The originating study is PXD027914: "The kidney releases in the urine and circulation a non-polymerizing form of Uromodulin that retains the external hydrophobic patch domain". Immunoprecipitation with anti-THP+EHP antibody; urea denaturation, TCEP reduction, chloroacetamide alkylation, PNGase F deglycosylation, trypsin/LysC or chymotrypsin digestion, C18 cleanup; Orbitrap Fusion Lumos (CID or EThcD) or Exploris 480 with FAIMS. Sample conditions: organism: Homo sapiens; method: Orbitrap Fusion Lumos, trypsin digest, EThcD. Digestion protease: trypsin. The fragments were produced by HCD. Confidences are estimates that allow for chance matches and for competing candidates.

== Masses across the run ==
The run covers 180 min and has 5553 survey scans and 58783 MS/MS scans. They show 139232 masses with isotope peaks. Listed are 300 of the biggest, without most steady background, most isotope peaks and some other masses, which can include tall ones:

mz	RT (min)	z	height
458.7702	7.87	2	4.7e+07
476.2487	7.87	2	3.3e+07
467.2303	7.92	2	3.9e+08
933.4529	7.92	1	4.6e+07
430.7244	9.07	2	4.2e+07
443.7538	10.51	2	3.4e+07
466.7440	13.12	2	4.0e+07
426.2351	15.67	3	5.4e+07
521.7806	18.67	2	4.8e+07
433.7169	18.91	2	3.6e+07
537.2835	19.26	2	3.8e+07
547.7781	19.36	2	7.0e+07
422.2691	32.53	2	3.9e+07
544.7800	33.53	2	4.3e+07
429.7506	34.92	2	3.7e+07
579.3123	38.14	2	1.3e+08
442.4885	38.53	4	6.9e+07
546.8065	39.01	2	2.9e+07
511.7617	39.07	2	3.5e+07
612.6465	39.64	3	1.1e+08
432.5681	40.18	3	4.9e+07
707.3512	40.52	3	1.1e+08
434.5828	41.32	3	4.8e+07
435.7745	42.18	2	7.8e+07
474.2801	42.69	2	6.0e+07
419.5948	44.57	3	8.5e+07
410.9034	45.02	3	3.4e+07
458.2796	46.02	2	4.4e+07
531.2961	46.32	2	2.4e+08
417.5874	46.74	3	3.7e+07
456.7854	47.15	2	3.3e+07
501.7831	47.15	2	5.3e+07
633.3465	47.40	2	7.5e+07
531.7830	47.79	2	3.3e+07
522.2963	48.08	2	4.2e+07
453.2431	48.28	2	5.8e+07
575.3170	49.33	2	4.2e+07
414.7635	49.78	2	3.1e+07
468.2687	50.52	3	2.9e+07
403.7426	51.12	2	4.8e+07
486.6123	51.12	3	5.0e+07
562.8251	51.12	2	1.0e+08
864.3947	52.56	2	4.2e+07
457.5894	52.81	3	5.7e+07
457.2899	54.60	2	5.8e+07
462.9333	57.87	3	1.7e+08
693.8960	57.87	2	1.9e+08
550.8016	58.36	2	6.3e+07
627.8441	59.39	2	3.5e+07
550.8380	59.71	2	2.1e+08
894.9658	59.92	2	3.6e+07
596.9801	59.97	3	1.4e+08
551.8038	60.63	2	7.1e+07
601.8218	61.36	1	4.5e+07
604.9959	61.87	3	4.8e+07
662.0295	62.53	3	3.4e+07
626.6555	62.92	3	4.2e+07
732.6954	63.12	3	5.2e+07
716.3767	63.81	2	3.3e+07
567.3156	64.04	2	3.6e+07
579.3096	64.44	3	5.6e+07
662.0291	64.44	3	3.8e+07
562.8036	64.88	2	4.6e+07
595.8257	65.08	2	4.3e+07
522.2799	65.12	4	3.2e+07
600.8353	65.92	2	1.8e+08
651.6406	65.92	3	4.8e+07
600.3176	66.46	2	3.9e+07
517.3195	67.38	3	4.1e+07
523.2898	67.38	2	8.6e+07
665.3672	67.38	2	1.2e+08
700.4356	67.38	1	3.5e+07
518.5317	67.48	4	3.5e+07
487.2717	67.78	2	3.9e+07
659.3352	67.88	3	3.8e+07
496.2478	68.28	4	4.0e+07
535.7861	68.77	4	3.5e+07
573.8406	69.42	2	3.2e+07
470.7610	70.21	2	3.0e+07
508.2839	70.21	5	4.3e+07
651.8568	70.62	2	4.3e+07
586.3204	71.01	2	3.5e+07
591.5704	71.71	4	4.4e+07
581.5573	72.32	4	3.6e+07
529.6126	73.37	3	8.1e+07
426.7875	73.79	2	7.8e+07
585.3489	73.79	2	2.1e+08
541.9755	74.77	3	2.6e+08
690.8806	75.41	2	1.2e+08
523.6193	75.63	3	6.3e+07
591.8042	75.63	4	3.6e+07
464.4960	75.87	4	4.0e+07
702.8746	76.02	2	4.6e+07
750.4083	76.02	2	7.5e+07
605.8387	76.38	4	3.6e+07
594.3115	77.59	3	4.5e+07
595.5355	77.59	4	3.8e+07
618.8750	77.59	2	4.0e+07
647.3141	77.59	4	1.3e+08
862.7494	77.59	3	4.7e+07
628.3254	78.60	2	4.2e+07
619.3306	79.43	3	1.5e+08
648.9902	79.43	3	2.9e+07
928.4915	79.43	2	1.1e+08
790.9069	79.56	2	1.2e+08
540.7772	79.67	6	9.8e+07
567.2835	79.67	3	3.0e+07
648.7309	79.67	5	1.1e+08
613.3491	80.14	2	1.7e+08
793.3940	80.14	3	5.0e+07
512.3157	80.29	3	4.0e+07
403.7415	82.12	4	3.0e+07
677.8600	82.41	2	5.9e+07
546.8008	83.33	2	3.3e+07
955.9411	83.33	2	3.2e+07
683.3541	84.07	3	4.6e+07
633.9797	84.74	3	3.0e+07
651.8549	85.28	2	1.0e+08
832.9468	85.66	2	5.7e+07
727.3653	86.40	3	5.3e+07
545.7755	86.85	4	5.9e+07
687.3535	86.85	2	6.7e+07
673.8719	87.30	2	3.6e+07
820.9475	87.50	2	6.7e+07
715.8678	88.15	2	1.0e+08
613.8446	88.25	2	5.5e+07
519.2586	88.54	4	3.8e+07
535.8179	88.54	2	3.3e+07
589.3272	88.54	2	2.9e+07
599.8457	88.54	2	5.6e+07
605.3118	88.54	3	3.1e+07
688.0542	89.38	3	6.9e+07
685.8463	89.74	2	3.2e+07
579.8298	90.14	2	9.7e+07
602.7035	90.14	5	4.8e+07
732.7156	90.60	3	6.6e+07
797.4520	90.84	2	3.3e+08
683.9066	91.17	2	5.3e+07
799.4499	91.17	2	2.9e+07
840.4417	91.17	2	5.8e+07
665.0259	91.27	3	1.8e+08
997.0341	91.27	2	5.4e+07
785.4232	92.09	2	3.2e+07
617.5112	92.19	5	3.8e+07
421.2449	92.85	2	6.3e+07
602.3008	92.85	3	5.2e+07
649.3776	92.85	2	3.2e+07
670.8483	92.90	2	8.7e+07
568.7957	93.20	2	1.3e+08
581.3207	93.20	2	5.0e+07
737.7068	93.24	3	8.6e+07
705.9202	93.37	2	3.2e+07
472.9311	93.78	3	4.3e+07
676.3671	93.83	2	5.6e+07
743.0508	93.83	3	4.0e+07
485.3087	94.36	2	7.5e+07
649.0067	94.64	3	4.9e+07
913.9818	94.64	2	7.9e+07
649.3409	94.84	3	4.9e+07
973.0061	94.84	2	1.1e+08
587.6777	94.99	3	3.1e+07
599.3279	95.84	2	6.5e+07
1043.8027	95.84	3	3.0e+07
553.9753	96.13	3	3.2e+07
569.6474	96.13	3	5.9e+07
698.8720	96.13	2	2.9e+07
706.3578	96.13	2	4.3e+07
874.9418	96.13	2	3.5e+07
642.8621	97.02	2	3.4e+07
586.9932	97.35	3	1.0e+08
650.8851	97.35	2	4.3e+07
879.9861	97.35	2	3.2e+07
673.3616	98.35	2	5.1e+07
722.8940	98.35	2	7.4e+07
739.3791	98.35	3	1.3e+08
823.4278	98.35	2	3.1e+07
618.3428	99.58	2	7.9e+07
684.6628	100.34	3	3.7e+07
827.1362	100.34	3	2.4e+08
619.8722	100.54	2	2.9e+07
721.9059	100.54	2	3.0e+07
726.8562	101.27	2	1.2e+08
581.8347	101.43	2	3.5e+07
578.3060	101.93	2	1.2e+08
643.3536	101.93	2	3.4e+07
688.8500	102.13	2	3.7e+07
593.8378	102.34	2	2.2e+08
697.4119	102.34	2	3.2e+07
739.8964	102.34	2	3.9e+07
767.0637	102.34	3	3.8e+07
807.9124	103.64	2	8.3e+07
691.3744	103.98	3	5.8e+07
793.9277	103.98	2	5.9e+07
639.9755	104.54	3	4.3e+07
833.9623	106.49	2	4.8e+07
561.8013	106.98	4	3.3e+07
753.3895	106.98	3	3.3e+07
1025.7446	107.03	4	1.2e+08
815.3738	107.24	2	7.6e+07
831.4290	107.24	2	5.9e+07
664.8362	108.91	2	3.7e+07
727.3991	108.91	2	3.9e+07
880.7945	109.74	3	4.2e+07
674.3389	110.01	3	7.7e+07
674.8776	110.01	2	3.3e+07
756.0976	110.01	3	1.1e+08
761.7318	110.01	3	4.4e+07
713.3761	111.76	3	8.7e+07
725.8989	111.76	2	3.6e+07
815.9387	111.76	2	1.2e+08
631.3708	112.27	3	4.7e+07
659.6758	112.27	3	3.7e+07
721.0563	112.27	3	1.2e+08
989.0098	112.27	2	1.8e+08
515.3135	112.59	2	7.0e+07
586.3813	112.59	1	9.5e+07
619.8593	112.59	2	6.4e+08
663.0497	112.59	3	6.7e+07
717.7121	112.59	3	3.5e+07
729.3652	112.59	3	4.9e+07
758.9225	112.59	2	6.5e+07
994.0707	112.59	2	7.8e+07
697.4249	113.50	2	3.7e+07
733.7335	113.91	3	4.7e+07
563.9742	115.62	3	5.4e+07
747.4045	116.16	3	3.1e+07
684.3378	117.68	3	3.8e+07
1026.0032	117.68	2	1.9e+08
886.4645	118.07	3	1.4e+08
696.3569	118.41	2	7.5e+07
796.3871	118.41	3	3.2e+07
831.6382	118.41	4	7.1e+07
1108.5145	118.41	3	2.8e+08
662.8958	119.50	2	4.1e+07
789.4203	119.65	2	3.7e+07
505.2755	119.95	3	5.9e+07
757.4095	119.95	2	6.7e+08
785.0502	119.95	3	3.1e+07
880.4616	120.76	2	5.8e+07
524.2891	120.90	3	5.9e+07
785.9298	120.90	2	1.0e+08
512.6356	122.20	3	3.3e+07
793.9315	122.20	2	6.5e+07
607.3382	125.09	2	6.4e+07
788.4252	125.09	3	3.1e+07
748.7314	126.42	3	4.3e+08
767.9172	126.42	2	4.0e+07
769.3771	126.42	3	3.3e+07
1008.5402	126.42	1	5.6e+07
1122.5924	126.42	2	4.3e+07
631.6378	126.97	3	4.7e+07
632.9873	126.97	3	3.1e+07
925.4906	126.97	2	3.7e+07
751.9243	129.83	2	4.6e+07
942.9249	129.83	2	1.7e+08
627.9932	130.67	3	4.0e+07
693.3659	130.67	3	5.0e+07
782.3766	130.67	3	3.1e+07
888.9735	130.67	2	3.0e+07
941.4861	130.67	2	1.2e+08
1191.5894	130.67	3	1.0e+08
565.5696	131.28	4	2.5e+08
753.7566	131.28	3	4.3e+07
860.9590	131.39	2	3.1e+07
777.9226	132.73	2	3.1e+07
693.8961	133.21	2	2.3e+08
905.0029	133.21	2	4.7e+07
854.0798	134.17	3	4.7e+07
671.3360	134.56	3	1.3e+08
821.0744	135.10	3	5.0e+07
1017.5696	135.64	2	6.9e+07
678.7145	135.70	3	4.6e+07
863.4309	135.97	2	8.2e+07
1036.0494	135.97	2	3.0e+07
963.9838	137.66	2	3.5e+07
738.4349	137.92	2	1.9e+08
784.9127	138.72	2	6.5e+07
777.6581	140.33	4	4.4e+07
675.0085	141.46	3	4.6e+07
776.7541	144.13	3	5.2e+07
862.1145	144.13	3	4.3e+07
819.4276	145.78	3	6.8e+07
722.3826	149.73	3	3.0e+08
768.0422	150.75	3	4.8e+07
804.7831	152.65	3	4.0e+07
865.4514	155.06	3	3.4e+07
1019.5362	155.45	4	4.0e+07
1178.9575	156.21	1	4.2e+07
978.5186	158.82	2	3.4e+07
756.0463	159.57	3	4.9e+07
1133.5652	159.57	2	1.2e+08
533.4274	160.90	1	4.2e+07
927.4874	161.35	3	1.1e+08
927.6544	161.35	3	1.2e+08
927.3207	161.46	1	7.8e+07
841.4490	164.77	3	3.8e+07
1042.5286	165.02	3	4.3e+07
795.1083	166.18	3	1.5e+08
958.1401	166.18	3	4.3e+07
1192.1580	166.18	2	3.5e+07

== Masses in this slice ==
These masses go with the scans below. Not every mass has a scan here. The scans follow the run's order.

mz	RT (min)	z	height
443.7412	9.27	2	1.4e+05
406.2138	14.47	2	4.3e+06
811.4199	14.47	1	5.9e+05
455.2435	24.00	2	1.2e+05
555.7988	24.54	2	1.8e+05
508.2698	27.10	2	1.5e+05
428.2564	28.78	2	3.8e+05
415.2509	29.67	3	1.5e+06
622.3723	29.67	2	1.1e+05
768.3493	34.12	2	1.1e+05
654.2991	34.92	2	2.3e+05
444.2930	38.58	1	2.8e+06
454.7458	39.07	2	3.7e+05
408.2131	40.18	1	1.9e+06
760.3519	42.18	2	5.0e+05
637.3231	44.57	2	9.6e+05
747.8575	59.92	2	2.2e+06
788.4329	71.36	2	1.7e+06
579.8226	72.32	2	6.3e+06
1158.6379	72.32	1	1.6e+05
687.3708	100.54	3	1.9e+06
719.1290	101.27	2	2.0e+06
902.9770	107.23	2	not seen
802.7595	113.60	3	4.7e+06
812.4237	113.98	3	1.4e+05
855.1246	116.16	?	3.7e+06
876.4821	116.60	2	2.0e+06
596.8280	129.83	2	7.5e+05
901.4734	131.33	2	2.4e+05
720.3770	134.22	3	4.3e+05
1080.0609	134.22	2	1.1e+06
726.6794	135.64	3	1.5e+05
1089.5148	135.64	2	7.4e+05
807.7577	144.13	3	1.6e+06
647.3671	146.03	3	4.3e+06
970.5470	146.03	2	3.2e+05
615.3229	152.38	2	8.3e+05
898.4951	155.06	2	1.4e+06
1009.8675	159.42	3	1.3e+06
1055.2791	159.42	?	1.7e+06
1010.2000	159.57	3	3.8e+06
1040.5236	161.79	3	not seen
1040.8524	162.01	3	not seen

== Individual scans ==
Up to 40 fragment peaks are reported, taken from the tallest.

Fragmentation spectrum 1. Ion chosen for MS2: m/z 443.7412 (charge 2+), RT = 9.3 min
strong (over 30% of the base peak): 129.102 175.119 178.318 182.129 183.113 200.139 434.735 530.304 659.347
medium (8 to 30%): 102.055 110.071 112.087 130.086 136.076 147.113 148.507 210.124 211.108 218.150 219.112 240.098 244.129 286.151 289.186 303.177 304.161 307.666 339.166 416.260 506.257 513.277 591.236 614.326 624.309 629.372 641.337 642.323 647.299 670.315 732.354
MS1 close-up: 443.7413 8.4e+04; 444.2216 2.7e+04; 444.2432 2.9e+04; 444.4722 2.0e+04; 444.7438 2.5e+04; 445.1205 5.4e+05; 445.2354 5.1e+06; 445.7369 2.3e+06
Fragment matches: 175.119 = y1 | 303.177 = y2 | 416.260 = y3 | 530.304 = y4 | 659.347 = y5 | 286.151 = y2-NH3 | 513.277 = y4-NH3 | 641.337 = y5-H2O | 642.323 = y5-NH3 | 210.124 = b2-H2O | 211.108 = b2-NH3 | 339.166 = b3-H2O | 200.139 = a2 | 434.735 = precursor-H2O++ | 102.055 = E immonium | 112.087 = R-NH3 immonium
Top candidate: QVENLQR
Certainty: very high

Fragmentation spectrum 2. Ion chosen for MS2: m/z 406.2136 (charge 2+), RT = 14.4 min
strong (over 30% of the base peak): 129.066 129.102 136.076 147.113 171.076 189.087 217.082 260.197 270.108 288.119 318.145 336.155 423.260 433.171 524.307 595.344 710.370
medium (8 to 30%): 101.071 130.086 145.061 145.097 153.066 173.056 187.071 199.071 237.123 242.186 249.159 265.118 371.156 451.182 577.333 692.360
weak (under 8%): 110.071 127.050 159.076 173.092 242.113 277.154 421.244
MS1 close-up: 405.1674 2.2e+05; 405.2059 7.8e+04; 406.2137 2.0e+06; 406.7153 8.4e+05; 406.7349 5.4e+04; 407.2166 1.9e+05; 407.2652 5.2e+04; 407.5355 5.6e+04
Fragment matches: 147.113 = y1 | 260.197 = y2 | 423.260 = y3 | 524.307 = y4 | 595.344 = y5 | 710.370 = y6 | 217.082 = b2 | 288.119 = b3 | 129.102 = y1-H2O | 130.086 = y1-NH3 | 242.186 = y2-H2O | 577.333 = y5-H2O | 692.360 = y6-H2O | 199.071 = b2-H2O | 270.108 = b3-H2O | 371.156 = b4-H2O | 189.087 = a2 | 145.097 = int(AT-CO) | 159.076 = int(DA-CO) | 173.092 = int(AT) | 187.071 = int(DA) | 237.123 = int(TY-CO) | 249.159 = int(YL-CO) | 265.118 = int(TY) | 277.154 = int(YL) | 318.145 = int(ATY-H2O) | 336.155 = int(ATY) | 451.182 = int(DATY) | 136.076 = Y immonium
Top candidate: TDATYLK
Certainty: very high

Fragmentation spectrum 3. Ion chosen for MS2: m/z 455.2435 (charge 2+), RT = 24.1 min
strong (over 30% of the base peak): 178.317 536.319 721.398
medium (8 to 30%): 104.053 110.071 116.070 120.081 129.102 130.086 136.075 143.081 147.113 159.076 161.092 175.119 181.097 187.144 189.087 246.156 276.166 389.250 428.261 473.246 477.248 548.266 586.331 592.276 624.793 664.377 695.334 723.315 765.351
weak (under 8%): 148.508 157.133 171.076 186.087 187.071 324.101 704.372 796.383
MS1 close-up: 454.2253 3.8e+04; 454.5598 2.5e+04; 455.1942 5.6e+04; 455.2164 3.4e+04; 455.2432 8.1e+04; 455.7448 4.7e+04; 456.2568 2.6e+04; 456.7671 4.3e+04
Fragment matches: 175.119 = y1 | 276.166 = y2 | 389.250 = y3 | 536.319 = y4 | 664.377 = y5 | 721.398 = y6 | 189.087 = b2 | 704.372 = y6-NH3 | 171.076 = b2-H2O | 161.092 = a2 | 159.076 = int(TG) | 186.087 = int(GQ) | 120.081 = F immonium
Top candidate: STGQFLTR
Certainty: low
Alternatives: STGQFITR (low)

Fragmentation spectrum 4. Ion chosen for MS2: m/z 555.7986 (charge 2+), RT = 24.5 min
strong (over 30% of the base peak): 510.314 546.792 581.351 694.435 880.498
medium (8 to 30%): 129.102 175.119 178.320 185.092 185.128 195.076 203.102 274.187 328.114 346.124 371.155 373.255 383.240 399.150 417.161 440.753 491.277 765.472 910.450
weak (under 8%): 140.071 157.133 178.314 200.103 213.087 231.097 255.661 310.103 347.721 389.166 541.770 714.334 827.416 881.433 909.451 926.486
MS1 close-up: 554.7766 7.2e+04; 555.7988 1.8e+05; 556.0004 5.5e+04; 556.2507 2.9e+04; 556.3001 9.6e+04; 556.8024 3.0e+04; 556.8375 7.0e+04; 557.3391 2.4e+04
Fragment matches: 175.119 = y1 | 274.187 = y2 | 373.255 = y3 | 510.314 = y4 | 581.351 = y5 | 694.435 = y6 | 347.721 = y6++ | 765.472 = y7 | 383.240 = y7++ | 880.498 = y8 | 440.753 = y8++ | 491.277 = y9++ | 231.097 = b2 | 346.124 = b3 | 417.161 = b4 | 213.087 = b2-H2O | 328.114 = b3-H2O | 399.150 = b4-H2O | 203.102 = a2 | 389.166 = a4 | 546.792 = precursor-H2O++ | 157.133 = int(AI-CO) | 185.128 = int(AI)
Top candidate: ETDAIAHVVR
Certainty: very high

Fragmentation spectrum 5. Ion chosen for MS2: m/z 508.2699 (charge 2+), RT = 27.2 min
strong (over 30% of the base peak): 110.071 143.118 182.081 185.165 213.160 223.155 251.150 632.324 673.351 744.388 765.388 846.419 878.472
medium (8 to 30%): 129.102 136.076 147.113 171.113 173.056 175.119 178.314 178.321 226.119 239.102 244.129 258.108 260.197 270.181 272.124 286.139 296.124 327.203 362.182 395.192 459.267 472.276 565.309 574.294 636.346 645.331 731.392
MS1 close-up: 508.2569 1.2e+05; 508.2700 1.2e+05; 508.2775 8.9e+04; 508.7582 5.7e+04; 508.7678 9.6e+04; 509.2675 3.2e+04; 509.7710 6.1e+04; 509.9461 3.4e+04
Fragment matches: 175.119 = y1 | 565.309 = y5 | 636.346 = y6 | 765.388 = y7 | 878.472 = y8 | 251.150 = b2 | 226.119 = b4++ | 362.182 = b3-H2O | 223.155 = a2 | 110.071 = H immonium | 136.076 = Y immonium
Top candidate: HLEAYLGGR
Certainty: very high

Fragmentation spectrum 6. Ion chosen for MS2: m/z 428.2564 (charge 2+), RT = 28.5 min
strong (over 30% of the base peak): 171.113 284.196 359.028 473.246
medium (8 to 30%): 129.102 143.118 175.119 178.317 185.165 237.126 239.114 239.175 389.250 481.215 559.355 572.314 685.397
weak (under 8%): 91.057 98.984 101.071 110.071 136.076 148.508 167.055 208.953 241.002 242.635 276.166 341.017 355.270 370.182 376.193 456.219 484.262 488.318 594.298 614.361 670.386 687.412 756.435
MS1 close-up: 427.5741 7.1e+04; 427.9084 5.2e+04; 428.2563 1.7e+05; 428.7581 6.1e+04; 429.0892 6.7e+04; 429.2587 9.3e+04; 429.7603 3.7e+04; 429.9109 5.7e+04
Fragment matches: 175.119 = y1 | 376.193 = y4 | 473.246 = y5 | 237.126 = y5++ | 572.314 = y6 | 685.397 = y7 | 756.435 = y8 | 171.113 = b2 | 284.196 = b3 | 456.219 = y5-NH3 | 143.118 = a2
Top candidate: VALVPSGGR
Certainty: very high

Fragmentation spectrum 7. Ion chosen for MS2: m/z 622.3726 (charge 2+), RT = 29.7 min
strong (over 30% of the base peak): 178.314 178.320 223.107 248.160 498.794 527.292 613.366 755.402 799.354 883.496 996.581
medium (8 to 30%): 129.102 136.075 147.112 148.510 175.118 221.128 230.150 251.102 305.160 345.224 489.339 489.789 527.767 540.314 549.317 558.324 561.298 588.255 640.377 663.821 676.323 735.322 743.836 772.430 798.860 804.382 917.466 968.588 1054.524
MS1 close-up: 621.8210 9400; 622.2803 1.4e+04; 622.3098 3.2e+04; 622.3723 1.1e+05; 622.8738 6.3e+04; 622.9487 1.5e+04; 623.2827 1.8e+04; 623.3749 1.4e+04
Fragment matches: 147.112 = y1 | 248.160 = y2 | 489.339 = y4 | 527.292 = b5 | 640.377 = b6 | 755.402 = b7 | 883.496 = b8 | 996.581 = b9 | 498.794 = b9++ | 549.317 = b10++ | 129.102 = y1-H2O | 230.150 = y2-H2O | 489.789 = b9-H2O++ | 540.314 = b10-H2O++ | 968.588 = a9 | 613.366 = precursor-H2O++
Top candidate: RAIADIDKLTK
Certainty: very high

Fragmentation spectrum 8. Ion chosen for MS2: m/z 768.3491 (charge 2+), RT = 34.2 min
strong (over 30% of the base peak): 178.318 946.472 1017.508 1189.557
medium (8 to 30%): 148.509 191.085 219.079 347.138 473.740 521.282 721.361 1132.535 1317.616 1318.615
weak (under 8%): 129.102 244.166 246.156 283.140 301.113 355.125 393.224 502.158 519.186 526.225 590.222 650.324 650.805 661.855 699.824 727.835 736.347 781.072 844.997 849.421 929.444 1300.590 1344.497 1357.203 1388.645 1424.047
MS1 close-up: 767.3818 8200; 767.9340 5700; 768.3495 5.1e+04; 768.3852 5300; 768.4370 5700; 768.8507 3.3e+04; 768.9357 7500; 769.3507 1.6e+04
Fragment matches: 246.156 = y2 | 393.224 = y3 | 521.282 = y4 | 650.324 = y5 | 721.361 = y6 | 849.421 = y7 | 946.472 = y8 | 473.740 = y8++ | 1017.508 = y9 | 1132.535 = y10 | 1189.557 = y11 | 1317.616 = y12 | 1388.645 = y13 | 219.079 = b2 | 347.138 = b3 | 519.186 = b5 | 590.222 = b6 | 929.444 = y8-NH3 | 1300.590 = y12-NH3 | 283.140 = b3-CH4SO | 502.158 = b5-NH3 | 526.225 = b6-CH4SO | 191.085 = a2 | 736.347 = precursor-CH4SO++ | 301.113 = int(QGD) | 1318.615 = y12 13C
Top candidate: M(+15.99)AQGDAPQAEQFAR
Certainty: very high

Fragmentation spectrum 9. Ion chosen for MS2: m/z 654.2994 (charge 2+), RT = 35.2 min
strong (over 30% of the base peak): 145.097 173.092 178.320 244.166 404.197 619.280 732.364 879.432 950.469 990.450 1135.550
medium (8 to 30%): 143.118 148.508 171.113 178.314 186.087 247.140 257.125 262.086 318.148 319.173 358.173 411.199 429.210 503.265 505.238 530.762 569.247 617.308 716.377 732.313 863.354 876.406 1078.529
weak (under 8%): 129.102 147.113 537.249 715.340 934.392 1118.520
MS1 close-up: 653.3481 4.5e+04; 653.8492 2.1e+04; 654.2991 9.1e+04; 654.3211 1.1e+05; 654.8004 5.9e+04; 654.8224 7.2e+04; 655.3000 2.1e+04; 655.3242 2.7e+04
Fragment matches: 147.113 = y1 | 244.166 = y2 | 404.197 = y3 | 503.265 = y4 | 617.308 = y5 | 716.377 = y6 | 876.406 = y7 | 990.450 = y8 | 569.247 = y9++ | 171.113 = b2 | 318.148 = b3 | 129.102 = y1-H2O | 537.249 = y9-CH4SO++ | 143.118 = a2
Top candidate: GIM(+15.99)NC(+57.02)VNVC(+57.02)PK
Certainty: very high
Looks chimeric with: TAGQAFLNGEGSR/2 at m/z 654.32, with 173.092 = b2 | 319.173 = y3 | 358.173 = b4 | 429.210 = b5 | 505.238 = y5 | 619.280 = y6 | 732.364 = y7 | 879.432 = y8 | 950.469 = y9 | 1078.529 = y10 | 1135.550 = y11

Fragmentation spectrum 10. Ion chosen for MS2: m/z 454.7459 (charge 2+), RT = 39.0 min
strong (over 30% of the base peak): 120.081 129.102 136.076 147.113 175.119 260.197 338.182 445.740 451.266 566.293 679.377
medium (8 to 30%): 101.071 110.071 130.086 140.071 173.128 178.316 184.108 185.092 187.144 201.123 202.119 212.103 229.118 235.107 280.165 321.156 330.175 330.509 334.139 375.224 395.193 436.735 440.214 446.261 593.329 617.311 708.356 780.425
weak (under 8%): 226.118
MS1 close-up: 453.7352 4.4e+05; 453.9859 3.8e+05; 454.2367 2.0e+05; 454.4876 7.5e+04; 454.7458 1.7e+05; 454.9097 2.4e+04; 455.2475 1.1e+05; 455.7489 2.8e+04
Fragment matches: 175.119 = y1 | 338.182 = y2 | 451.266 = y3 | 566.293 = y4 | 679.377 = y5 | 780.425 = y6 | 321.156 = y2-NH3 | 212.103 = b2-H2O | 440.214 = b4-H2O | 101.071 = a1 | 202.119 = a2 | 445.740 = precursor-H2O++ | 201.123 = int(LD-CO) | 229.118 = int(LD) | 136.076 = Y immonium
Top candidate: QTLDIYR
Certainty: very high
Looks chimeric with: KDKEGKPSYADFADLK/4 at m/z 453.74, with 147.113 = y1 | 260.197 = y2 | 375.224 = y3 | 446.261 = y4 | 593.329 = y5 | 708.356 = y6

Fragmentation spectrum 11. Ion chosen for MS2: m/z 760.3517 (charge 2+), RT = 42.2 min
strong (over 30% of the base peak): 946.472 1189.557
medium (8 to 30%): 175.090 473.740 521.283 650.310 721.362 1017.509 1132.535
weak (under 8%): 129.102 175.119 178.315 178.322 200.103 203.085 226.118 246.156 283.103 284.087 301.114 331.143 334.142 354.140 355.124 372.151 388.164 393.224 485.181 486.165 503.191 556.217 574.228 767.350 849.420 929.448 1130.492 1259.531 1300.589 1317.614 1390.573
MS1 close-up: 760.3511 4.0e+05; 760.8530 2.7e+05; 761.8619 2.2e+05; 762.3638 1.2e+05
Relative to scan 8, the neutral mass is about 15.99 Da lighter. The peaks in common include that scan's y6, y7, y8, y8++, y9, y10, y11 and y12. Moved by the same mass: that scan's b2 to 203.085, b3 to 331.143, b5 to 503.191, b6 to 574.228.
Fragment matches: 175.119 = y1 | 246.156 = y2 | 393.224 = y3 | 521.283 = y4 | 721.362 = y6 | 849.420 = y7 | 946.472 = y8 | 473.740 = y8++ | 1017.509 = y9 | 1132.535 = y10 | 1189.557 = y11 | 1317.614 = y12 | 203.085 = b2 | 331.143 = b3 | 388.164 = b4 | 503.191 = b5 | 574.228 = b6 | 929.448 = y8-NH3 | 1300.589 = y12-NH3 | 650.310 = y12-H2O++ | 485.181 = b5-H2O | 486.165 = b5-NH3 | 556.217 = b6-H2O | 175.090 = a2 | 200.103 = int(AQ) | 226.118 = int(PQ) | 301.114 = int(QGD) | 372.151 = int(AQGD)
Top candidate: MAQGDAPQAEQFAR
Certainty: very high

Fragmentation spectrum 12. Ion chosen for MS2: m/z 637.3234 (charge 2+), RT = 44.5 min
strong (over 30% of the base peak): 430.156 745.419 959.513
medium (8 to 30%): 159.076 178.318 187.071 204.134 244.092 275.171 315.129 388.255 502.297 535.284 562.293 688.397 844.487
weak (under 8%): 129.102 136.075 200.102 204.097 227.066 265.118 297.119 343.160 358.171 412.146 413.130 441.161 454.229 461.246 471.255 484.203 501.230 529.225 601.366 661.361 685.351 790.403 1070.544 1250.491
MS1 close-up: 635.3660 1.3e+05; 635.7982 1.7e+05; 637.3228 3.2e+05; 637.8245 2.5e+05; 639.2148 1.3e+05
Fragment matches: 204.134 = y2 | 275.171 = y3 | 388.255 = y4 | 502.297 = y5 | 601.366 = y6 | 688.397 = y7 | 745.419 = y8 | 844.487 = y9 | 959.513 = y10 | 187.071 = b2 | 315.129 = b3 | 430.156 = b4 | 529.225 = b5 | 129.102 = y1-H2O | 471.255 = y10-H2O++ | 1070.544 = y11-NH3 | 535.284 = y11-H2O++ | 297.119 = b3-H2O | 412.146 = b4-H2O | 413.130 = b4-NH3 | 159.076 = a2 | 501.230 = a5 | 200.102 = int(AQ) | 244.092 = int(QD) | 343.160 = int(QDV) | 358.171 = int(GSVN)
Top candidate: DAQDVGSVNIAGK
Certainty: very high

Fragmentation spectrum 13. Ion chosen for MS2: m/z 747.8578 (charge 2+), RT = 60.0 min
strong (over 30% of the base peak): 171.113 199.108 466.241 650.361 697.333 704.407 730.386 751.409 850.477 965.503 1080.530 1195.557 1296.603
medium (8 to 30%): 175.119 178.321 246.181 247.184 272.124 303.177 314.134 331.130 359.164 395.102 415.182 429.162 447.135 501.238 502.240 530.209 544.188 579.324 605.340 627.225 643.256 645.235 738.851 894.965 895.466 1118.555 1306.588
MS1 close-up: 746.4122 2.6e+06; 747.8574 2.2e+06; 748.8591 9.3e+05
Fragment matches: 175.119 = y1 | 303.177 = y2 | 466.241 = y3 | 579.324 = y4 | 650.361 = y5 | 751.409 = y6 | 850.477 = y7 | 965.503 = y8 | 1080.530 = y9 | 1195.557 = y10 | 1296.603 = y11 | 697.333 = y12++ | 199.108 = b2 | 415.182 = b4 | 530.209 = b5 | 645.235 = b6 | 627.225 = b6-H2O | 171.113 = a2 | 738.851 = precursor-H2O++ | 314.134 = int(PTD) | 429.162 = int(PTDD) | 447.135 = int(TDDD) | 544.188 = int(PTDDD) | 643.256 = int(PTDDDV)
Top candidate: TPTDDDVTAIYQR
Certainty: very high

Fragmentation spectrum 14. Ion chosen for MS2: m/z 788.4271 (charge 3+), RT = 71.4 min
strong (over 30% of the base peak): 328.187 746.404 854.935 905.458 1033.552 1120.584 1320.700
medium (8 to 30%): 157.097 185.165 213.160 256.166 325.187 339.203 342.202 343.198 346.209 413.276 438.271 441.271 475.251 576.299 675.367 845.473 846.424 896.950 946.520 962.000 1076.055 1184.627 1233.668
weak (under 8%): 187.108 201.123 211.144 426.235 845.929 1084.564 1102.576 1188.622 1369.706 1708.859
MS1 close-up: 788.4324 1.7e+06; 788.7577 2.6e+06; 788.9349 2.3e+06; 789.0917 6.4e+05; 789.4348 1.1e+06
Fragment matches: 1184.627 = y10 | 1369.706 = y12 | 1708.859 = y16 | 854.935 = y16++ | 905.458 = y17++ | 962.000 = y18++ | 1076.055 = y20++ | 213.160 = b2 | 328.187 = b3 | 441.271 = b4 | 845.929 = y16-H2O++ | 846.424 = y16-NH3++ | 896.950 = y17-NH3++ | 185.165 = a2 | 413.276 = a4 | 342.202 = int(DLL)
Top candidate: IVDLLTPGNANASEQLKEHVSK
Certainty: high
Looks chimeric with: GVVSLSSTVAVTEAQK/2 at m/z 788.43, with 157.097 = b2 | 256.166 = b3 | 343.198 = b4 | 346.209 = y3 | 475.251 = y4 | 576.299 = y5 | 675.367 = y6 | 746.404 = y7 | 845.473 = y8 | 946.520 = y9 | 1033.552 = y10 | 1120.584 = y11 | 1233.668 = y12 | 1320.700 = y13

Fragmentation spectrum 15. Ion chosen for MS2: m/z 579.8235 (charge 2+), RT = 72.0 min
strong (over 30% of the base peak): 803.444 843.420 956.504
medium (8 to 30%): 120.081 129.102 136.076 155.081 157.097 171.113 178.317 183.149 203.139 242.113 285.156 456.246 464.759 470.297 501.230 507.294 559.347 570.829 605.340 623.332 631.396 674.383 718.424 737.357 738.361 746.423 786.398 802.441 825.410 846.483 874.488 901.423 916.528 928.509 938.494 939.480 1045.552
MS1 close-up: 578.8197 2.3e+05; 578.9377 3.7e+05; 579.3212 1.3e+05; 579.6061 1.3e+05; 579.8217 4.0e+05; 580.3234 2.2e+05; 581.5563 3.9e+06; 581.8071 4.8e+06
Fragment matches: 203.139 = y2 | 559.347 = y5 | 874.488 = y8 | 1045.552 = y10 | 171.113 = b2 | 285.156 = b3 | 501.230 = b5 | 843.420 = b8 | 956.504 = b9 | 825.410 = b8-H2O | 938.494 = b9-H2O | 939.480 = b9-NH3 | 928.509 = a9 | 470.297 = int(KDLI)
Top candidate: LGNTDVKDLIA
Certainty: very high

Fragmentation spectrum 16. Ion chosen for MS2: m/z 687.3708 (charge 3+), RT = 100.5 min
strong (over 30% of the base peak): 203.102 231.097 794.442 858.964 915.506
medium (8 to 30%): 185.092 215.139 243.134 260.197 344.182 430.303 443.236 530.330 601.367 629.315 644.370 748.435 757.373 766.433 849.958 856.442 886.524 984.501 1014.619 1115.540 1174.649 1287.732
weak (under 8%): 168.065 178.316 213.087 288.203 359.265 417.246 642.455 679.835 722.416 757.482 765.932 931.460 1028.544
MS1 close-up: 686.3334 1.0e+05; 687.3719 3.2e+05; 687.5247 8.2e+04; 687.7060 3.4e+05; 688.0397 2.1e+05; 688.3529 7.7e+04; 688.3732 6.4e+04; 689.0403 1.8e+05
Fragment matches: 260.197 = y2 | 359.265 = y3 | 430.303 = y4 | 642.455 = y6 | 757.482 = y7 | 886.524 = y8 | 1014.619 = y9 | 1174.649 = y10 | 1287.732 = y11 | 644.370 = y11++ | 722.416 = y13++ | 765.932 = y14++ | 794.442 = y15++ | 858.964 = y16++ | 915.506 = y17++ | 231.097 = b2 | 344.182 = b3 | 849.958 = y16-H2O++ | 213.087 = b2-H2O | 203.102 = a2 | 215.139 = int(EI-CO) | 243.134 = int(EI) | 766.433 = y14++ 13C
Top candidate: TEIEGSGVLC(+57.02)KEDIVAVLK
Certainty: very high
Looks chimeric with: TVDHMKDEAANFPDPADRASQEEEFALELR/5 at m/z 687.12, with 288.203 = y2 | 417.246 = y3 | 530.330 = y4 | 601.367 = y5 | 748.435 = y6

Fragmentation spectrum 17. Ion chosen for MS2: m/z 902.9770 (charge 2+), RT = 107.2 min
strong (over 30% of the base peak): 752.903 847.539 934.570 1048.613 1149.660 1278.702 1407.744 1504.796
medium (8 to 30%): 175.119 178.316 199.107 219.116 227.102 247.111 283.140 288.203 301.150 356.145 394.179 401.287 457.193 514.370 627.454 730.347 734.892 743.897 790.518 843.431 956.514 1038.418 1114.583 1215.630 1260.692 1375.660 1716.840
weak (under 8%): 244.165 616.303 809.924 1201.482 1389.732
Fragment matches: 175.119 = y1 | 288.203 = y2 | 401.287 = y3 | 514.370 = y4 | 627.454 = y5 | 790.518 = y6 | 847.539 = y7 | 934.570 = y8 | 1048.613 = y9 | 1149.660 = y10 | 1278.702 = y11 | 1407.744 = y12 | 1504.796 = y13 | 752.903 = y13++ | 809.924 = y14++ | 301.150 = b3 | 1260.692 = y11-H2O | 1389.732 = y12-H2O | 743.897 = y13-H2O++ | 283.140 = b3-H2O | 199.107 = int(PE-CO) | 227.102 = int(PE) | 356.145 = int(PEE) | 457.193 = int(PEET)
Top candidate: VSNPEETNSGYLLLLR
Certainty: very high

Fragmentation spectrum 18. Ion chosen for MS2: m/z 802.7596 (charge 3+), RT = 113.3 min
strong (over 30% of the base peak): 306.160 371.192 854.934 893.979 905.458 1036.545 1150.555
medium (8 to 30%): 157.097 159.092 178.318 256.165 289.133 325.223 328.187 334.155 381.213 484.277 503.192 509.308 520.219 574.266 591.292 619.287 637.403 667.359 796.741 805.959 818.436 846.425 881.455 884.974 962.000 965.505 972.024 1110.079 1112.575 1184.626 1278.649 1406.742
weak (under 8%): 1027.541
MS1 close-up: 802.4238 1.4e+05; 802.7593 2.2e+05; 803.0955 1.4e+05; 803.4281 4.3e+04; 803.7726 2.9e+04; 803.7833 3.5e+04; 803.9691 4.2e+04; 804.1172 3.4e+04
Fragment matches: 1184.626 = y10 | 854.934 = y16++ | 905.458 = y17++ | 962.000 = y18++ | 157.097 = b1 | 256.165 = b2 | 371.192 = b3 | 484.277 = b4 | 846.425 = y16-NH3++ | 328.187 = int(VDL)
Top candidate: (+43.01)-IVDLLTPGNANASEQLKEHVSK
Certainty: low

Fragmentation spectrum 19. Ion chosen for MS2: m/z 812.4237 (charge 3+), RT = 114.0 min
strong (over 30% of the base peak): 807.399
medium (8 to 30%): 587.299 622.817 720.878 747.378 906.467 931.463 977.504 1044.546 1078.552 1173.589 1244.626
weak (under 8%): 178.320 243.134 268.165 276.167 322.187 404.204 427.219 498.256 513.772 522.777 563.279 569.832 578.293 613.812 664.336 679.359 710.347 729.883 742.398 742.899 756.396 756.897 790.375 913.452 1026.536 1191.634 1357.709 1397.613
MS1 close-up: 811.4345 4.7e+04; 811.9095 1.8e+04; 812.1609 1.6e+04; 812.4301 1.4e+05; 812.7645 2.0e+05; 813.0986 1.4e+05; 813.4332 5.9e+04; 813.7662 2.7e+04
Fragment matches: 276.167 = y2 | 563.279 = y5 | 710.347 = y6 | 807.399 = y7 | 404.204 = y7++ | 906.467 = y8 | 977.504 = y9 | 1078.552 = y10 | 1191.634 = y11 | 322.187 = b3 | 747.378 = b7 | 931.463 = b9 | 1044.546 = b10 | 522.777 = b10++ | 1173.589 = b11 | 587.299 = b11++ | 1244.626 = b12 | 622.817 = b12++ | 1357.709 = b13 | 679.359 = b13++ | 729.883 = b14++ | 790.375 = y7-NH3 | 913.452 = b9-H2O | 1026.536 = b10-H2O | 513.772 = b10-H2O++ | 578.293 = b11-H2O++ | 613.812 = b12-H2O++ | 720.878 = b14-H2O++ | 756.396 = b15-H2O++ | 243.134 = int(LE) | 268.165 = int(AVP) | 427.219 = int(EPSL) | 498.256 = int(PSLEA) | 756.897 = b15-H2O++ 13C
Top candidate: ALHPQAEPSLEALTAVPFSAETR
Certainty: very high

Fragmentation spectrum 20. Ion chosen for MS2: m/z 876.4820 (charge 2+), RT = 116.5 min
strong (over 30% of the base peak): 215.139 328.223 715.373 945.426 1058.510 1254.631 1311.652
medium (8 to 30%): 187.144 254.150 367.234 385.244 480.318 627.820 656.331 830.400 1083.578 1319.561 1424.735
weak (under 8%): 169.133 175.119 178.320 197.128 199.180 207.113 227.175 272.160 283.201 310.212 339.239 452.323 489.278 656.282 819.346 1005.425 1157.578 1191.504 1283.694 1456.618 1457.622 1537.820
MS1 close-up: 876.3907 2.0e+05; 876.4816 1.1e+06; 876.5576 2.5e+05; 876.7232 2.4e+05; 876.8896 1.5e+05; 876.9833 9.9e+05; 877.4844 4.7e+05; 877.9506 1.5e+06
Fragment matches: 175.119 = y1 | 489.278 = y4 | 715.373 = y6 | 830.400 = y7 | 945.426 = y8 | 1058.510 = y9 | 1157.578 = y10 | 1254.631 = y11 | 627.820 = y11++ | 1311.652 = y12 | 656.331 = y12++ | 1424.735 = y13 | 1537.820 = y14 | 215.139 = b2 | 328.223 = b3 | 197.128 = b2-H2O | 310.212 = b3-H2O | 480.318 = b5-H2O | 187.144 = a2 | 199.180 = int(LL-CO) | 227.175 = int(LL) | 254.150 = int(GPV) | 367.234 = int(LGPV)
Top candidate: TLLLGPVLDDPEQSVR
Certainty: very high

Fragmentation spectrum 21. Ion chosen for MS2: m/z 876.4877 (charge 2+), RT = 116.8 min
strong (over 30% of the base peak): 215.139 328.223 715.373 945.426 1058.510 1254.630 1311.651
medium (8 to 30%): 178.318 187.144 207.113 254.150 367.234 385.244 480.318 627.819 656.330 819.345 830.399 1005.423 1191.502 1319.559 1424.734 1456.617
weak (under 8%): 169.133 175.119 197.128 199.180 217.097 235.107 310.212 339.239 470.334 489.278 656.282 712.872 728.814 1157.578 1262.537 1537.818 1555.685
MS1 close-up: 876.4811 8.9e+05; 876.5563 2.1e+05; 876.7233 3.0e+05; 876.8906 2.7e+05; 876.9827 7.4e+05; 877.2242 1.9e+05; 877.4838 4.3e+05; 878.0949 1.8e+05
The same precursor as scan 20 and at about the same time. The peaks in common include that scan's y9, y10, y11, y11++, y12, y12++, y13 and y14.
Fragment matches: 175.119 = y1 | 489.278 = y4 | 715.373 = y6 | 830.399 = y7 | 945.426 = y8 | 1058.510 = y9 | 1157.578 = y10 | 1254.630 = y11 | 627.819 = y11++ | 1311.651 = y12 | 656.330 = y12++ | 1424.734 = y13 | 712.872 = y13++ | 1537.818 = y14 | 215.139 = b2 | 328.223 = b3 | 197.128 = b2-H2O | 310.212 = b3-H2O | 480.318 = b5-H2O | 187.144 = a2 | 254.150 = int(GPV) | 367.234 = int(LGPV)
Top candidate: TLLLGPVLDDPEQSVR
Certainty: high

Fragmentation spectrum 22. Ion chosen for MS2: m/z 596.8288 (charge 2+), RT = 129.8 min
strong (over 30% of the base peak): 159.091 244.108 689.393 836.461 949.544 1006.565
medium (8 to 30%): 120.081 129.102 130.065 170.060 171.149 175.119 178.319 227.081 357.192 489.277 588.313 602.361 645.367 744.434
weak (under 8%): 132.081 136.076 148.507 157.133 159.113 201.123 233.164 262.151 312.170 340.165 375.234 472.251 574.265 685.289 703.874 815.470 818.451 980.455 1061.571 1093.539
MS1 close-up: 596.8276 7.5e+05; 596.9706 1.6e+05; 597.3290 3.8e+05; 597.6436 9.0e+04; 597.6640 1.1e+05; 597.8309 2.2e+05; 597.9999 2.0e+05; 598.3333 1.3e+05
Fragment matches: 175.119 = y1 | 262.151 = y2 | 375.234 = y3 | 489.277 = y4 | 602.361 = y5 | 689.393 = y6 | 836.461 = y7 | 949.544 = y8 | 1006.565 = y9 | 244.108 = b2 | 357.192 = b3 | 472.251 = y4-NH3 | 818.451 = y7-H2O | 588.313 = precursor-NH3++ | 201.123 = int(SL) | 120.081 = F immonium | 159.091 = W immonium
Top candidate: WGLFSLNLSR
Certainty: very high

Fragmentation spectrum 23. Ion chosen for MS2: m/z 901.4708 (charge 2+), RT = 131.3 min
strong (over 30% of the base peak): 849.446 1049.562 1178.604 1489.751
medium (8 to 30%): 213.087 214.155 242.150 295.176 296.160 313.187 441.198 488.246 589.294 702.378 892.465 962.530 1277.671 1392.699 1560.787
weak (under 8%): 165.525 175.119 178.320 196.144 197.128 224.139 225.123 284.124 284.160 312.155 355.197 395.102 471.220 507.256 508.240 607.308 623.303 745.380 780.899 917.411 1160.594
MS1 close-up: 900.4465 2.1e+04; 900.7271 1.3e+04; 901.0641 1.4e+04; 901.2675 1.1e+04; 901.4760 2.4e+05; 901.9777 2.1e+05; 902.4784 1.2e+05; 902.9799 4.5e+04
Fragment matches: 175.119 = y1 | 488.246 = y4 | 589.294 = y5 | 702.378 = y6 | 849.446 = y7 | 962.530 = y8 | 1049.562 = y9 | 1178.604 = y10 | 1277.671 = y11 | 1392.699 = y12 | 1489.751 = y13 | 745.380 = y13++ | 1560.787 = y14 | 780.899 = y14++ | 242.150 = b2 | 313.187 = b3 | 471.220 = y4-NH3 | 1160.594 = y10-H2O | 224.139 = b2-H2O | 225.123 = b2-NH3 | 295.176 = b3-H2O | 296.160 = b3-NH3 | 507.256 = b5-H2O | 508.240 = b5-NH3 | 607.308 = b6-NH3 | 214.155 = a2 | 892.465 = precursor-H2O++ | 213.087 = int(PD) | 284.124 = int(APD) | 312.155 = int(PDV) | 441.198 = int(PDVE)
Top candidate: QLAPDVESLFLTPSER
Certainty: very high

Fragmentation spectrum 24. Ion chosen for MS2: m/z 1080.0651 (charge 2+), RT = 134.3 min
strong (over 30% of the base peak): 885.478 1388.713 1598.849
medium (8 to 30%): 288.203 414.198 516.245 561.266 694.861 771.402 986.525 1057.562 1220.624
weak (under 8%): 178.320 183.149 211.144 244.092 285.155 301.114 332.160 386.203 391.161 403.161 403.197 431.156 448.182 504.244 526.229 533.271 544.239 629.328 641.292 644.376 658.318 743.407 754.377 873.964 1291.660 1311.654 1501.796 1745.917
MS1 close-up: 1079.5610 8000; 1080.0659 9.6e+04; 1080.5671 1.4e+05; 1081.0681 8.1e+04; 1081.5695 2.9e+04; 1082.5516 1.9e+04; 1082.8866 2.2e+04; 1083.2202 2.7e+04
Fragment matches: 288.203 = y2 | 644.376 = y6 | 885.478 = y9 | 986.525 = y10 | 1057.562 = y11 | 1220.624 = y12 | 1291.660 = y13 | 1388.713 = y14 | 694.861 = y14++ | 1501.796 = y15 | 1598.849 = y16 | 1745.917 = y17 | 285.155 = b3 | 414.198 = b4 | 561.266 = b5 | 658.318 = b6 | 771.402 = b7 | 386.203 = y3-NH3 | 544.239 = b5-NH3 | 641.292 = b6-NH3 | 754.377 = b7-NH3 | 533.271 = a5 | 743.407 = a7 | 183.149 = int(PL-CO) | 211.144 = int(PL) | 244.092 = int(NE) | 301.114 = int(GNE) | 332.160 = int(PAY) | 391.161 = int(NEF) | 403.197 = int(PAYA) | 448.182 = int(GNEF) | 504.244 = int(PAYAT)
Top candidate: IGNEFPLPAYATPGSAGLDLR
Certainty: very high

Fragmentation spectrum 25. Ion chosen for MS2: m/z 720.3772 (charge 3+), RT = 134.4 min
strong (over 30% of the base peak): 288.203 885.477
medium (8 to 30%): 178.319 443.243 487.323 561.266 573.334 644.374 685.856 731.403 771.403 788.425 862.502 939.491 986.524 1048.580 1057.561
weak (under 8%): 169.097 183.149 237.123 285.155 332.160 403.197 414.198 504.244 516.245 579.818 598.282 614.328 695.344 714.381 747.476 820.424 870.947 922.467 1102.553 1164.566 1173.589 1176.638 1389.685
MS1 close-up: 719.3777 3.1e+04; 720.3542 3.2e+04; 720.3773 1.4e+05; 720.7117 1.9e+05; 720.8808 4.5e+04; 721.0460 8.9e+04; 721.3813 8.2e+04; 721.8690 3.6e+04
The same neutral mass as scan 24, in a different charge state and at about the same time. Recurring here: scan 24's b4, b5, b7, y2, y6, y9, y10 and y11.
Fragment matches: 288.203 = y2 | 573.334 = y5 | 644.374 = y6 | 731.403 = y7 | 788.425 = y8 | 885.477 = y9 | 443.243 = y9++ | 986.524 = y10 | 1057.561 = y11 | 285.155 = b3 | 414.198 = b4 | 561.266 = b5 | 771.403 = b7 | 939.491 = b9 | 1102.553 = b10 | 1173.589 = b11 | 685.856 = y14-H2O++ | 922.467 = b9-NH3 | 169.097 = int(PA) | 332.160 = int(PAY) | 403.197 = int(PAYA) | 504.244 = int(PAYAT)
Top candidate: IGNEFPLPAYATPGSAGLDLR
Certainty: very high

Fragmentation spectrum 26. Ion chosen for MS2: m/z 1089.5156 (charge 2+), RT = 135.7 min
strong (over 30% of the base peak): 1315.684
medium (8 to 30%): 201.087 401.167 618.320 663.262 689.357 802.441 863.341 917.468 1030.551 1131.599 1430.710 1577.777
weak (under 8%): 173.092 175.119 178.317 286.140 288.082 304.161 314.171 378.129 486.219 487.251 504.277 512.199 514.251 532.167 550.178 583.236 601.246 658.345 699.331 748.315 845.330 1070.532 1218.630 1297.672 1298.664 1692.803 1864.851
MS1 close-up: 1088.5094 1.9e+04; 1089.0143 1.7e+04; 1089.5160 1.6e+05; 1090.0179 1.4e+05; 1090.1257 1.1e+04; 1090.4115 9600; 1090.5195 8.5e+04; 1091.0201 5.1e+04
Fragment matches: 175.119 = y1 | 304.161 = y2 | 504.277 = y4 | 618.320 = y5 | 689.357 = y6 | 802.441 = y7 | 917.468 = y8 | 1030.551 = y9 | 1131.599 = y10 | 1218.630 = y11 | 1315.684 = y12 | 658.345 = y12++ | 1430.710 = y13 | 1577.777 = y14 | 1692.803 = y15 | 1864.851 = y17 | 201.087 = b2 | 314.171 = b3 | 486.219 = b5 | 601.246 = b6 | 748.315 = b7 | 863.341 = b8 | 487.251 = y4-NH3 | 1297.672 = y12-H2O | 1298.664 = y12-NH3 | 583.236 = b6-H2O | 845.330 = b8-H2O | 173.092 = a2 | 286.140 = int(LGD) | 288.082 = int(GDD) | 378.129 = int(DDF) | 401.167 = int(LGDD) | 514.251 = int(PSTLD)
Top candidate: AELGDDFDPSTLDLANSIER
Certainty: very high

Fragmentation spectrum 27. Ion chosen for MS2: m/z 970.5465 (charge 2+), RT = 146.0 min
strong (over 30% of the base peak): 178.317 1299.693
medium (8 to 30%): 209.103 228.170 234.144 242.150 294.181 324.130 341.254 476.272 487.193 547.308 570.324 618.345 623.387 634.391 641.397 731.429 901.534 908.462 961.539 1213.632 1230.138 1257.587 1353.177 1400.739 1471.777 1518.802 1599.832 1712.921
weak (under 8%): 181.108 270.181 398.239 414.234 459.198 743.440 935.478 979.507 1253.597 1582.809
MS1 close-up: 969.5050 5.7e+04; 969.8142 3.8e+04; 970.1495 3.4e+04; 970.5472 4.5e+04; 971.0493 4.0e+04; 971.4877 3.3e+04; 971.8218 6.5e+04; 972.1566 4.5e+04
Fragment matches: 234.144 = y2 | 476.272 = y4 | 547.308 = y5 | 618.345 = y6 | 731.429 = y7 | 901.534 = y9 | 1299.693 = y12 | 1400.739 = y13 | 1471.777 = y14 | 1599.832 = y15 | 1712.921 = y16 | 228.170 = b2 | 341.254 = b3 | 641.397 = b6 | 1582.809 = y15-NH3 | 623.387 = b6-H2O | 961.539 = precursor-H2O++ | 242.150 = int(LQ) | 414.234 = int(LQAT)
Top candidate: VKLQATPWDGILAALESK
Certainty: very high

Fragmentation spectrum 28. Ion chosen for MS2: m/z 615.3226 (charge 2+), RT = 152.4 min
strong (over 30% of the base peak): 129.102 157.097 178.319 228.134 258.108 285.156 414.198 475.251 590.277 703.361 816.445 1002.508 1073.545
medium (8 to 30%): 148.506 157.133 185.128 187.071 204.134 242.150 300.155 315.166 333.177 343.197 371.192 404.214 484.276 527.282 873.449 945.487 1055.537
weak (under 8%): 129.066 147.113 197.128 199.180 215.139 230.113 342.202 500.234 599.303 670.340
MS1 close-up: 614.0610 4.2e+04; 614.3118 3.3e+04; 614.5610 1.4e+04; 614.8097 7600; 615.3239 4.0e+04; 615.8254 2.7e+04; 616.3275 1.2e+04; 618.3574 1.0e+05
Fragment matches: 147.113 = y1 | 204.134 = y2 | 333.177 = y3 | 404.214 = y4 | 475.251 = y5 | 590.277 = y6 | 703.361 = y7 | 816.445 = y8 | 945.487 = y9 | 1002.508 = y10 | 1073.545 = y11 | 157.097 = b1 | 228.134 = b2 | 285.156 = b3 | 414.198 = b4 | 527.282 = b5 | 315.166 = y3-H2O | 1055.537 = y11-H2O | 129.102 = a1 | 129.066 = int(AG) | 187.071 = int(GE) | 258.108 = int(AGE) | 300.155 = int(GEL) | 342.202 = int(LLD) | 371.192 = int(AGEL)
Top candidate: (+43.01)-LAGELLDAAEGK
Certainty: high

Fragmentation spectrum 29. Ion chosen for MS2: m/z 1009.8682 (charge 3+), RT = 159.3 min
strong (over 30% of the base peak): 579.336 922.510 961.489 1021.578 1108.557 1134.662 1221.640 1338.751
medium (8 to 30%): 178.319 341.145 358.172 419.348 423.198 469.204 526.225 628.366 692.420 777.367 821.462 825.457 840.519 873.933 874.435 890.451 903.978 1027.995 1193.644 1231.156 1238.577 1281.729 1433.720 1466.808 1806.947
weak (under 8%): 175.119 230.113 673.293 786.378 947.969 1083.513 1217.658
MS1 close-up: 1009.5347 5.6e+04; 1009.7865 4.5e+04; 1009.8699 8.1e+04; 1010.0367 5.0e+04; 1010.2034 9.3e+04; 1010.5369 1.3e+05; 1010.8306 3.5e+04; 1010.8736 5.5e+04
Fragment matches: 175.119 = y1 | 579.336 = y5 | 692.420 = y6 | 821.462 = y7 | 922.510 = y8 | 1021.578 = y9 | 1134.662 = y10 | 1281.729 = y11 | 1338.751 = y12 | 1466.808 = y13 | 1806.947 = y16 | 903.978 = y16++ | 423.198 = b4 | 777.367 = b7 | 890.451 = b8 | 961.489 = b9 | 1108.557 = b10 | 1221.640 = b11 | 1433.720 = b13 | 873.933 = b16++ | 1193.644 = a11 | 341.145 = int(PDQ) | 469.204 = int(PDQQ) | 526.225 = int(PDQQG) | 673.293 = int(PDQQGF) | 874.435 = b16++ 13C
Top candidate: GLDHPWALAFLPDQQGFLVTELPGHLR
Certainty: very high

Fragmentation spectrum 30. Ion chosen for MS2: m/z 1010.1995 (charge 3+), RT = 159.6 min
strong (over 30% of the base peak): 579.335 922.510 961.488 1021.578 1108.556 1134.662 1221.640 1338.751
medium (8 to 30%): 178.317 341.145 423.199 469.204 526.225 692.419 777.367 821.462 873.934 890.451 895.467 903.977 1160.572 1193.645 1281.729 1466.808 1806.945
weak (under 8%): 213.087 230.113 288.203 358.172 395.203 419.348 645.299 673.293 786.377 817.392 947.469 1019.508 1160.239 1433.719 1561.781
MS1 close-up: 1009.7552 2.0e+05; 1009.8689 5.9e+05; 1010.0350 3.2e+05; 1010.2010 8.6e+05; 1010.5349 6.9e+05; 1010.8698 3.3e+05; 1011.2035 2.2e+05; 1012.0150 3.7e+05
Fragment matches: 288.203 = y2 | 579.335 = y5 | 692.419 = y6 | 821.462 = y7 | 922.510 = y8 | 1021.578 = y9 | 1134.662 = y10 | 1281.729 = y11 | 1338.751 = y12 | 1466.808 = y13 | 1806.945 = y16 | 903.977 = y16++ | 423.199 = b4 | 777.367 = b7 | 890.451 = b8 | 961.488 = b9 | 1108.556 = b10 | 1221.640 = b11 | 1433.719 = b13 | 1561.781 = b14 | 873.934 = b16++ | 947.469 = b17++ | 895.467 = y16-NH3++ | 395.203 = a4 | 1193.645 = a11 | 213.087 = int(PD) | 341.145 = int(PDQ) | 469.204 = int(PDQQ) | 526.225 = int(PDQQG) | 673.293 = int(PDQQGF)
Top candidate: GLDHPWALAFLPDQQGFLVTELPGHLR at M+1
Certainty: very high

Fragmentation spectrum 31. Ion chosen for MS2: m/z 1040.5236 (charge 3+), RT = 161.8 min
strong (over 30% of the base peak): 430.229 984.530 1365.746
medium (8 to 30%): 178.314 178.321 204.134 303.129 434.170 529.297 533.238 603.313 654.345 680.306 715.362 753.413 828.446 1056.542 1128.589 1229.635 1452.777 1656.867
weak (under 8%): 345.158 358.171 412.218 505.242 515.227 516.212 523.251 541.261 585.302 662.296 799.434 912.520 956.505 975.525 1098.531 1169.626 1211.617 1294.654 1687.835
Fragment matches: 204.134 = y2 | 430.229 = y4 | 529.297 = y5 | 715.362 = y7 | 828.446 = y8 | 956.505 = y9 | 1128.589 = y11 | 1229.635 = y12 | 1687.835 = y16 | 303.129 = b3 | 434.170 = b4 | 533.238 = b5 | 680.306 = b6 | 412.218 = y4-H2O | 1211.617 = y12-H2O | 515.227 = b5-H2O | 516.212 = b5-NH3 | 662.296 = b6-H2O | 505.242 = a5 | 345.158 = int(NMV) | 541.261 = int(PDNTI) | 654.345 = int(PDNTIL)
Top candidate: STNMVFPDNTILVSEELTATQLGEVPEGK
Certainty: high

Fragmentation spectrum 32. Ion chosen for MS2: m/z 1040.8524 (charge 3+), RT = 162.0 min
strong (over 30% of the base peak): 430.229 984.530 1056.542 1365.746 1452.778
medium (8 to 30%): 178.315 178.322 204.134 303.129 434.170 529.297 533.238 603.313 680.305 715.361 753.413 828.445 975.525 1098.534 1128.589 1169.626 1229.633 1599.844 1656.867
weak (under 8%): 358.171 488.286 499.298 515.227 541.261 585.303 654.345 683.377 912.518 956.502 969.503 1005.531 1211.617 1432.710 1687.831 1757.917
Fragment matches: 204.134 = y2 | 430.229 = y4 | 529.297 = y5 | 715.361 = y7 | 828.445 = y8 | 956.502 = y9 | 1128.589 = y11 | 1229.633 = y12 | 1687.831 = y16 | 303.129 = b3 | 434.170 = b4 | 533.238 = b5 | 680.305 = b6 | 1432.710 = b13 | 1211.617 = y12-H2O | 515.227 = b5-H2O | 541.261 = int(PDNTI) | 654.345 = int(PDNTIL)
Top candidate: STNMVFPDNTILVSEELTATQLGEVPEGK at M+1
Certainty: high

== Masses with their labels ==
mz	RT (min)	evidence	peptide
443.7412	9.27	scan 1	QVENLQR
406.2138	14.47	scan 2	TDATYLK
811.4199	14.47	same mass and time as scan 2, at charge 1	TDATYLK
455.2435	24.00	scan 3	STGQFLTR (I or L uncertain)
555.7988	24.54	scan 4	ETDAIAHVVR
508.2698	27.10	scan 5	HLEAYLGGR
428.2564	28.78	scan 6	VALVPSGGR
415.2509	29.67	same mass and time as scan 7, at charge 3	RAIADIDKLTK
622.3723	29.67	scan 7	RAIADIDKLTK
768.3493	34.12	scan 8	M(+15.99)AQGDAPQAEQFAR
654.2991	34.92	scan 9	GIM(+15.99)NC(+57.02)VNVC(+57.02)PK
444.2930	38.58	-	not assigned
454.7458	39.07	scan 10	QTLDIYR
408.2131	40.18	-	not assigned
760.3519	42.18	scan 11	MAQGDAPQAEQFAR
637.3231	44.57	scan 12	DAQDVGSVNIAGK
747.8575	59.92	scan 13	TPTDDDVTAIYQR
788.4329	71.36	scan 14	IVDLLTPGNANASEQLKEHVSK
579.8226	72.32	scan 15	LGNTDVKDLIA
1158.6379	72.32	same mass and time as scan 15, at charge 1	LGNTDVKDLIA
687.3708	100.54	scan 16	TEIEGSGVLC(+57.02)KEDIVAVLK
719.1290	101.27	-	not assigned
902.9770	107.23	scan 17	VSNPEETNSGYLLLLR
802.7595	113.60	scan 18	(+43.01)-IVDLLTPGNANASEQLKEHVSK (only a guess)
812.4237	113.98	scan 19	ALHPQAEPSLEALTAVPFSAETR
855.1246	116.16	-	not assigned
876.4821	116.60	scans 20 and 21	TLLLGPVLDDPEQSVR
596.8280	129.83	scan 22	WGLFSLNLSR
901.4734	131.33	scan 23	QLAPDVESLFLTPSER
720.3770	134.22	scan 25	IGNEFPLPAYATPGSAGLDLR
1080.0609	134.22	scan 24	IGNEFPLPAYATPGSAGLDLR
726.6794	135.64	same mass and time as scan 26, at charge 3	AELGDDFDPSTLDLANSIER
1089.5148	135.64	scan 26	AELGDDFDPSTLDLANSIER
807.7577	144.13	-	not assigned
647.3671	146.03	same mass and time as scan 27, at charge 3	VKLQATPWDGILAALESK
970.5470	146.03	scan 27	VKLQATPWDGILAALESK
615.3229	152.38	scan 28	(+43.01)-LAGELLDAAEGK
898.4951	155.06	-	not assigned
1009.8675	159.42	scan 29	GLDHPWALAFLPDQQGFLVTELPGHLR
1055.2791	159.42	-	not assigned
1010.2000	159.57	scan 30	GLDHPWALAFLPDQQGFLVTELPGHLR at M+1
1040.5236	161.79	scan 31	STNMVFPDNTILVSEELTATQLGEVPEGK
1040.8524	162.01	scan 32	STNMVFPDNTILVSEELTATQLGEVPEGK at M+1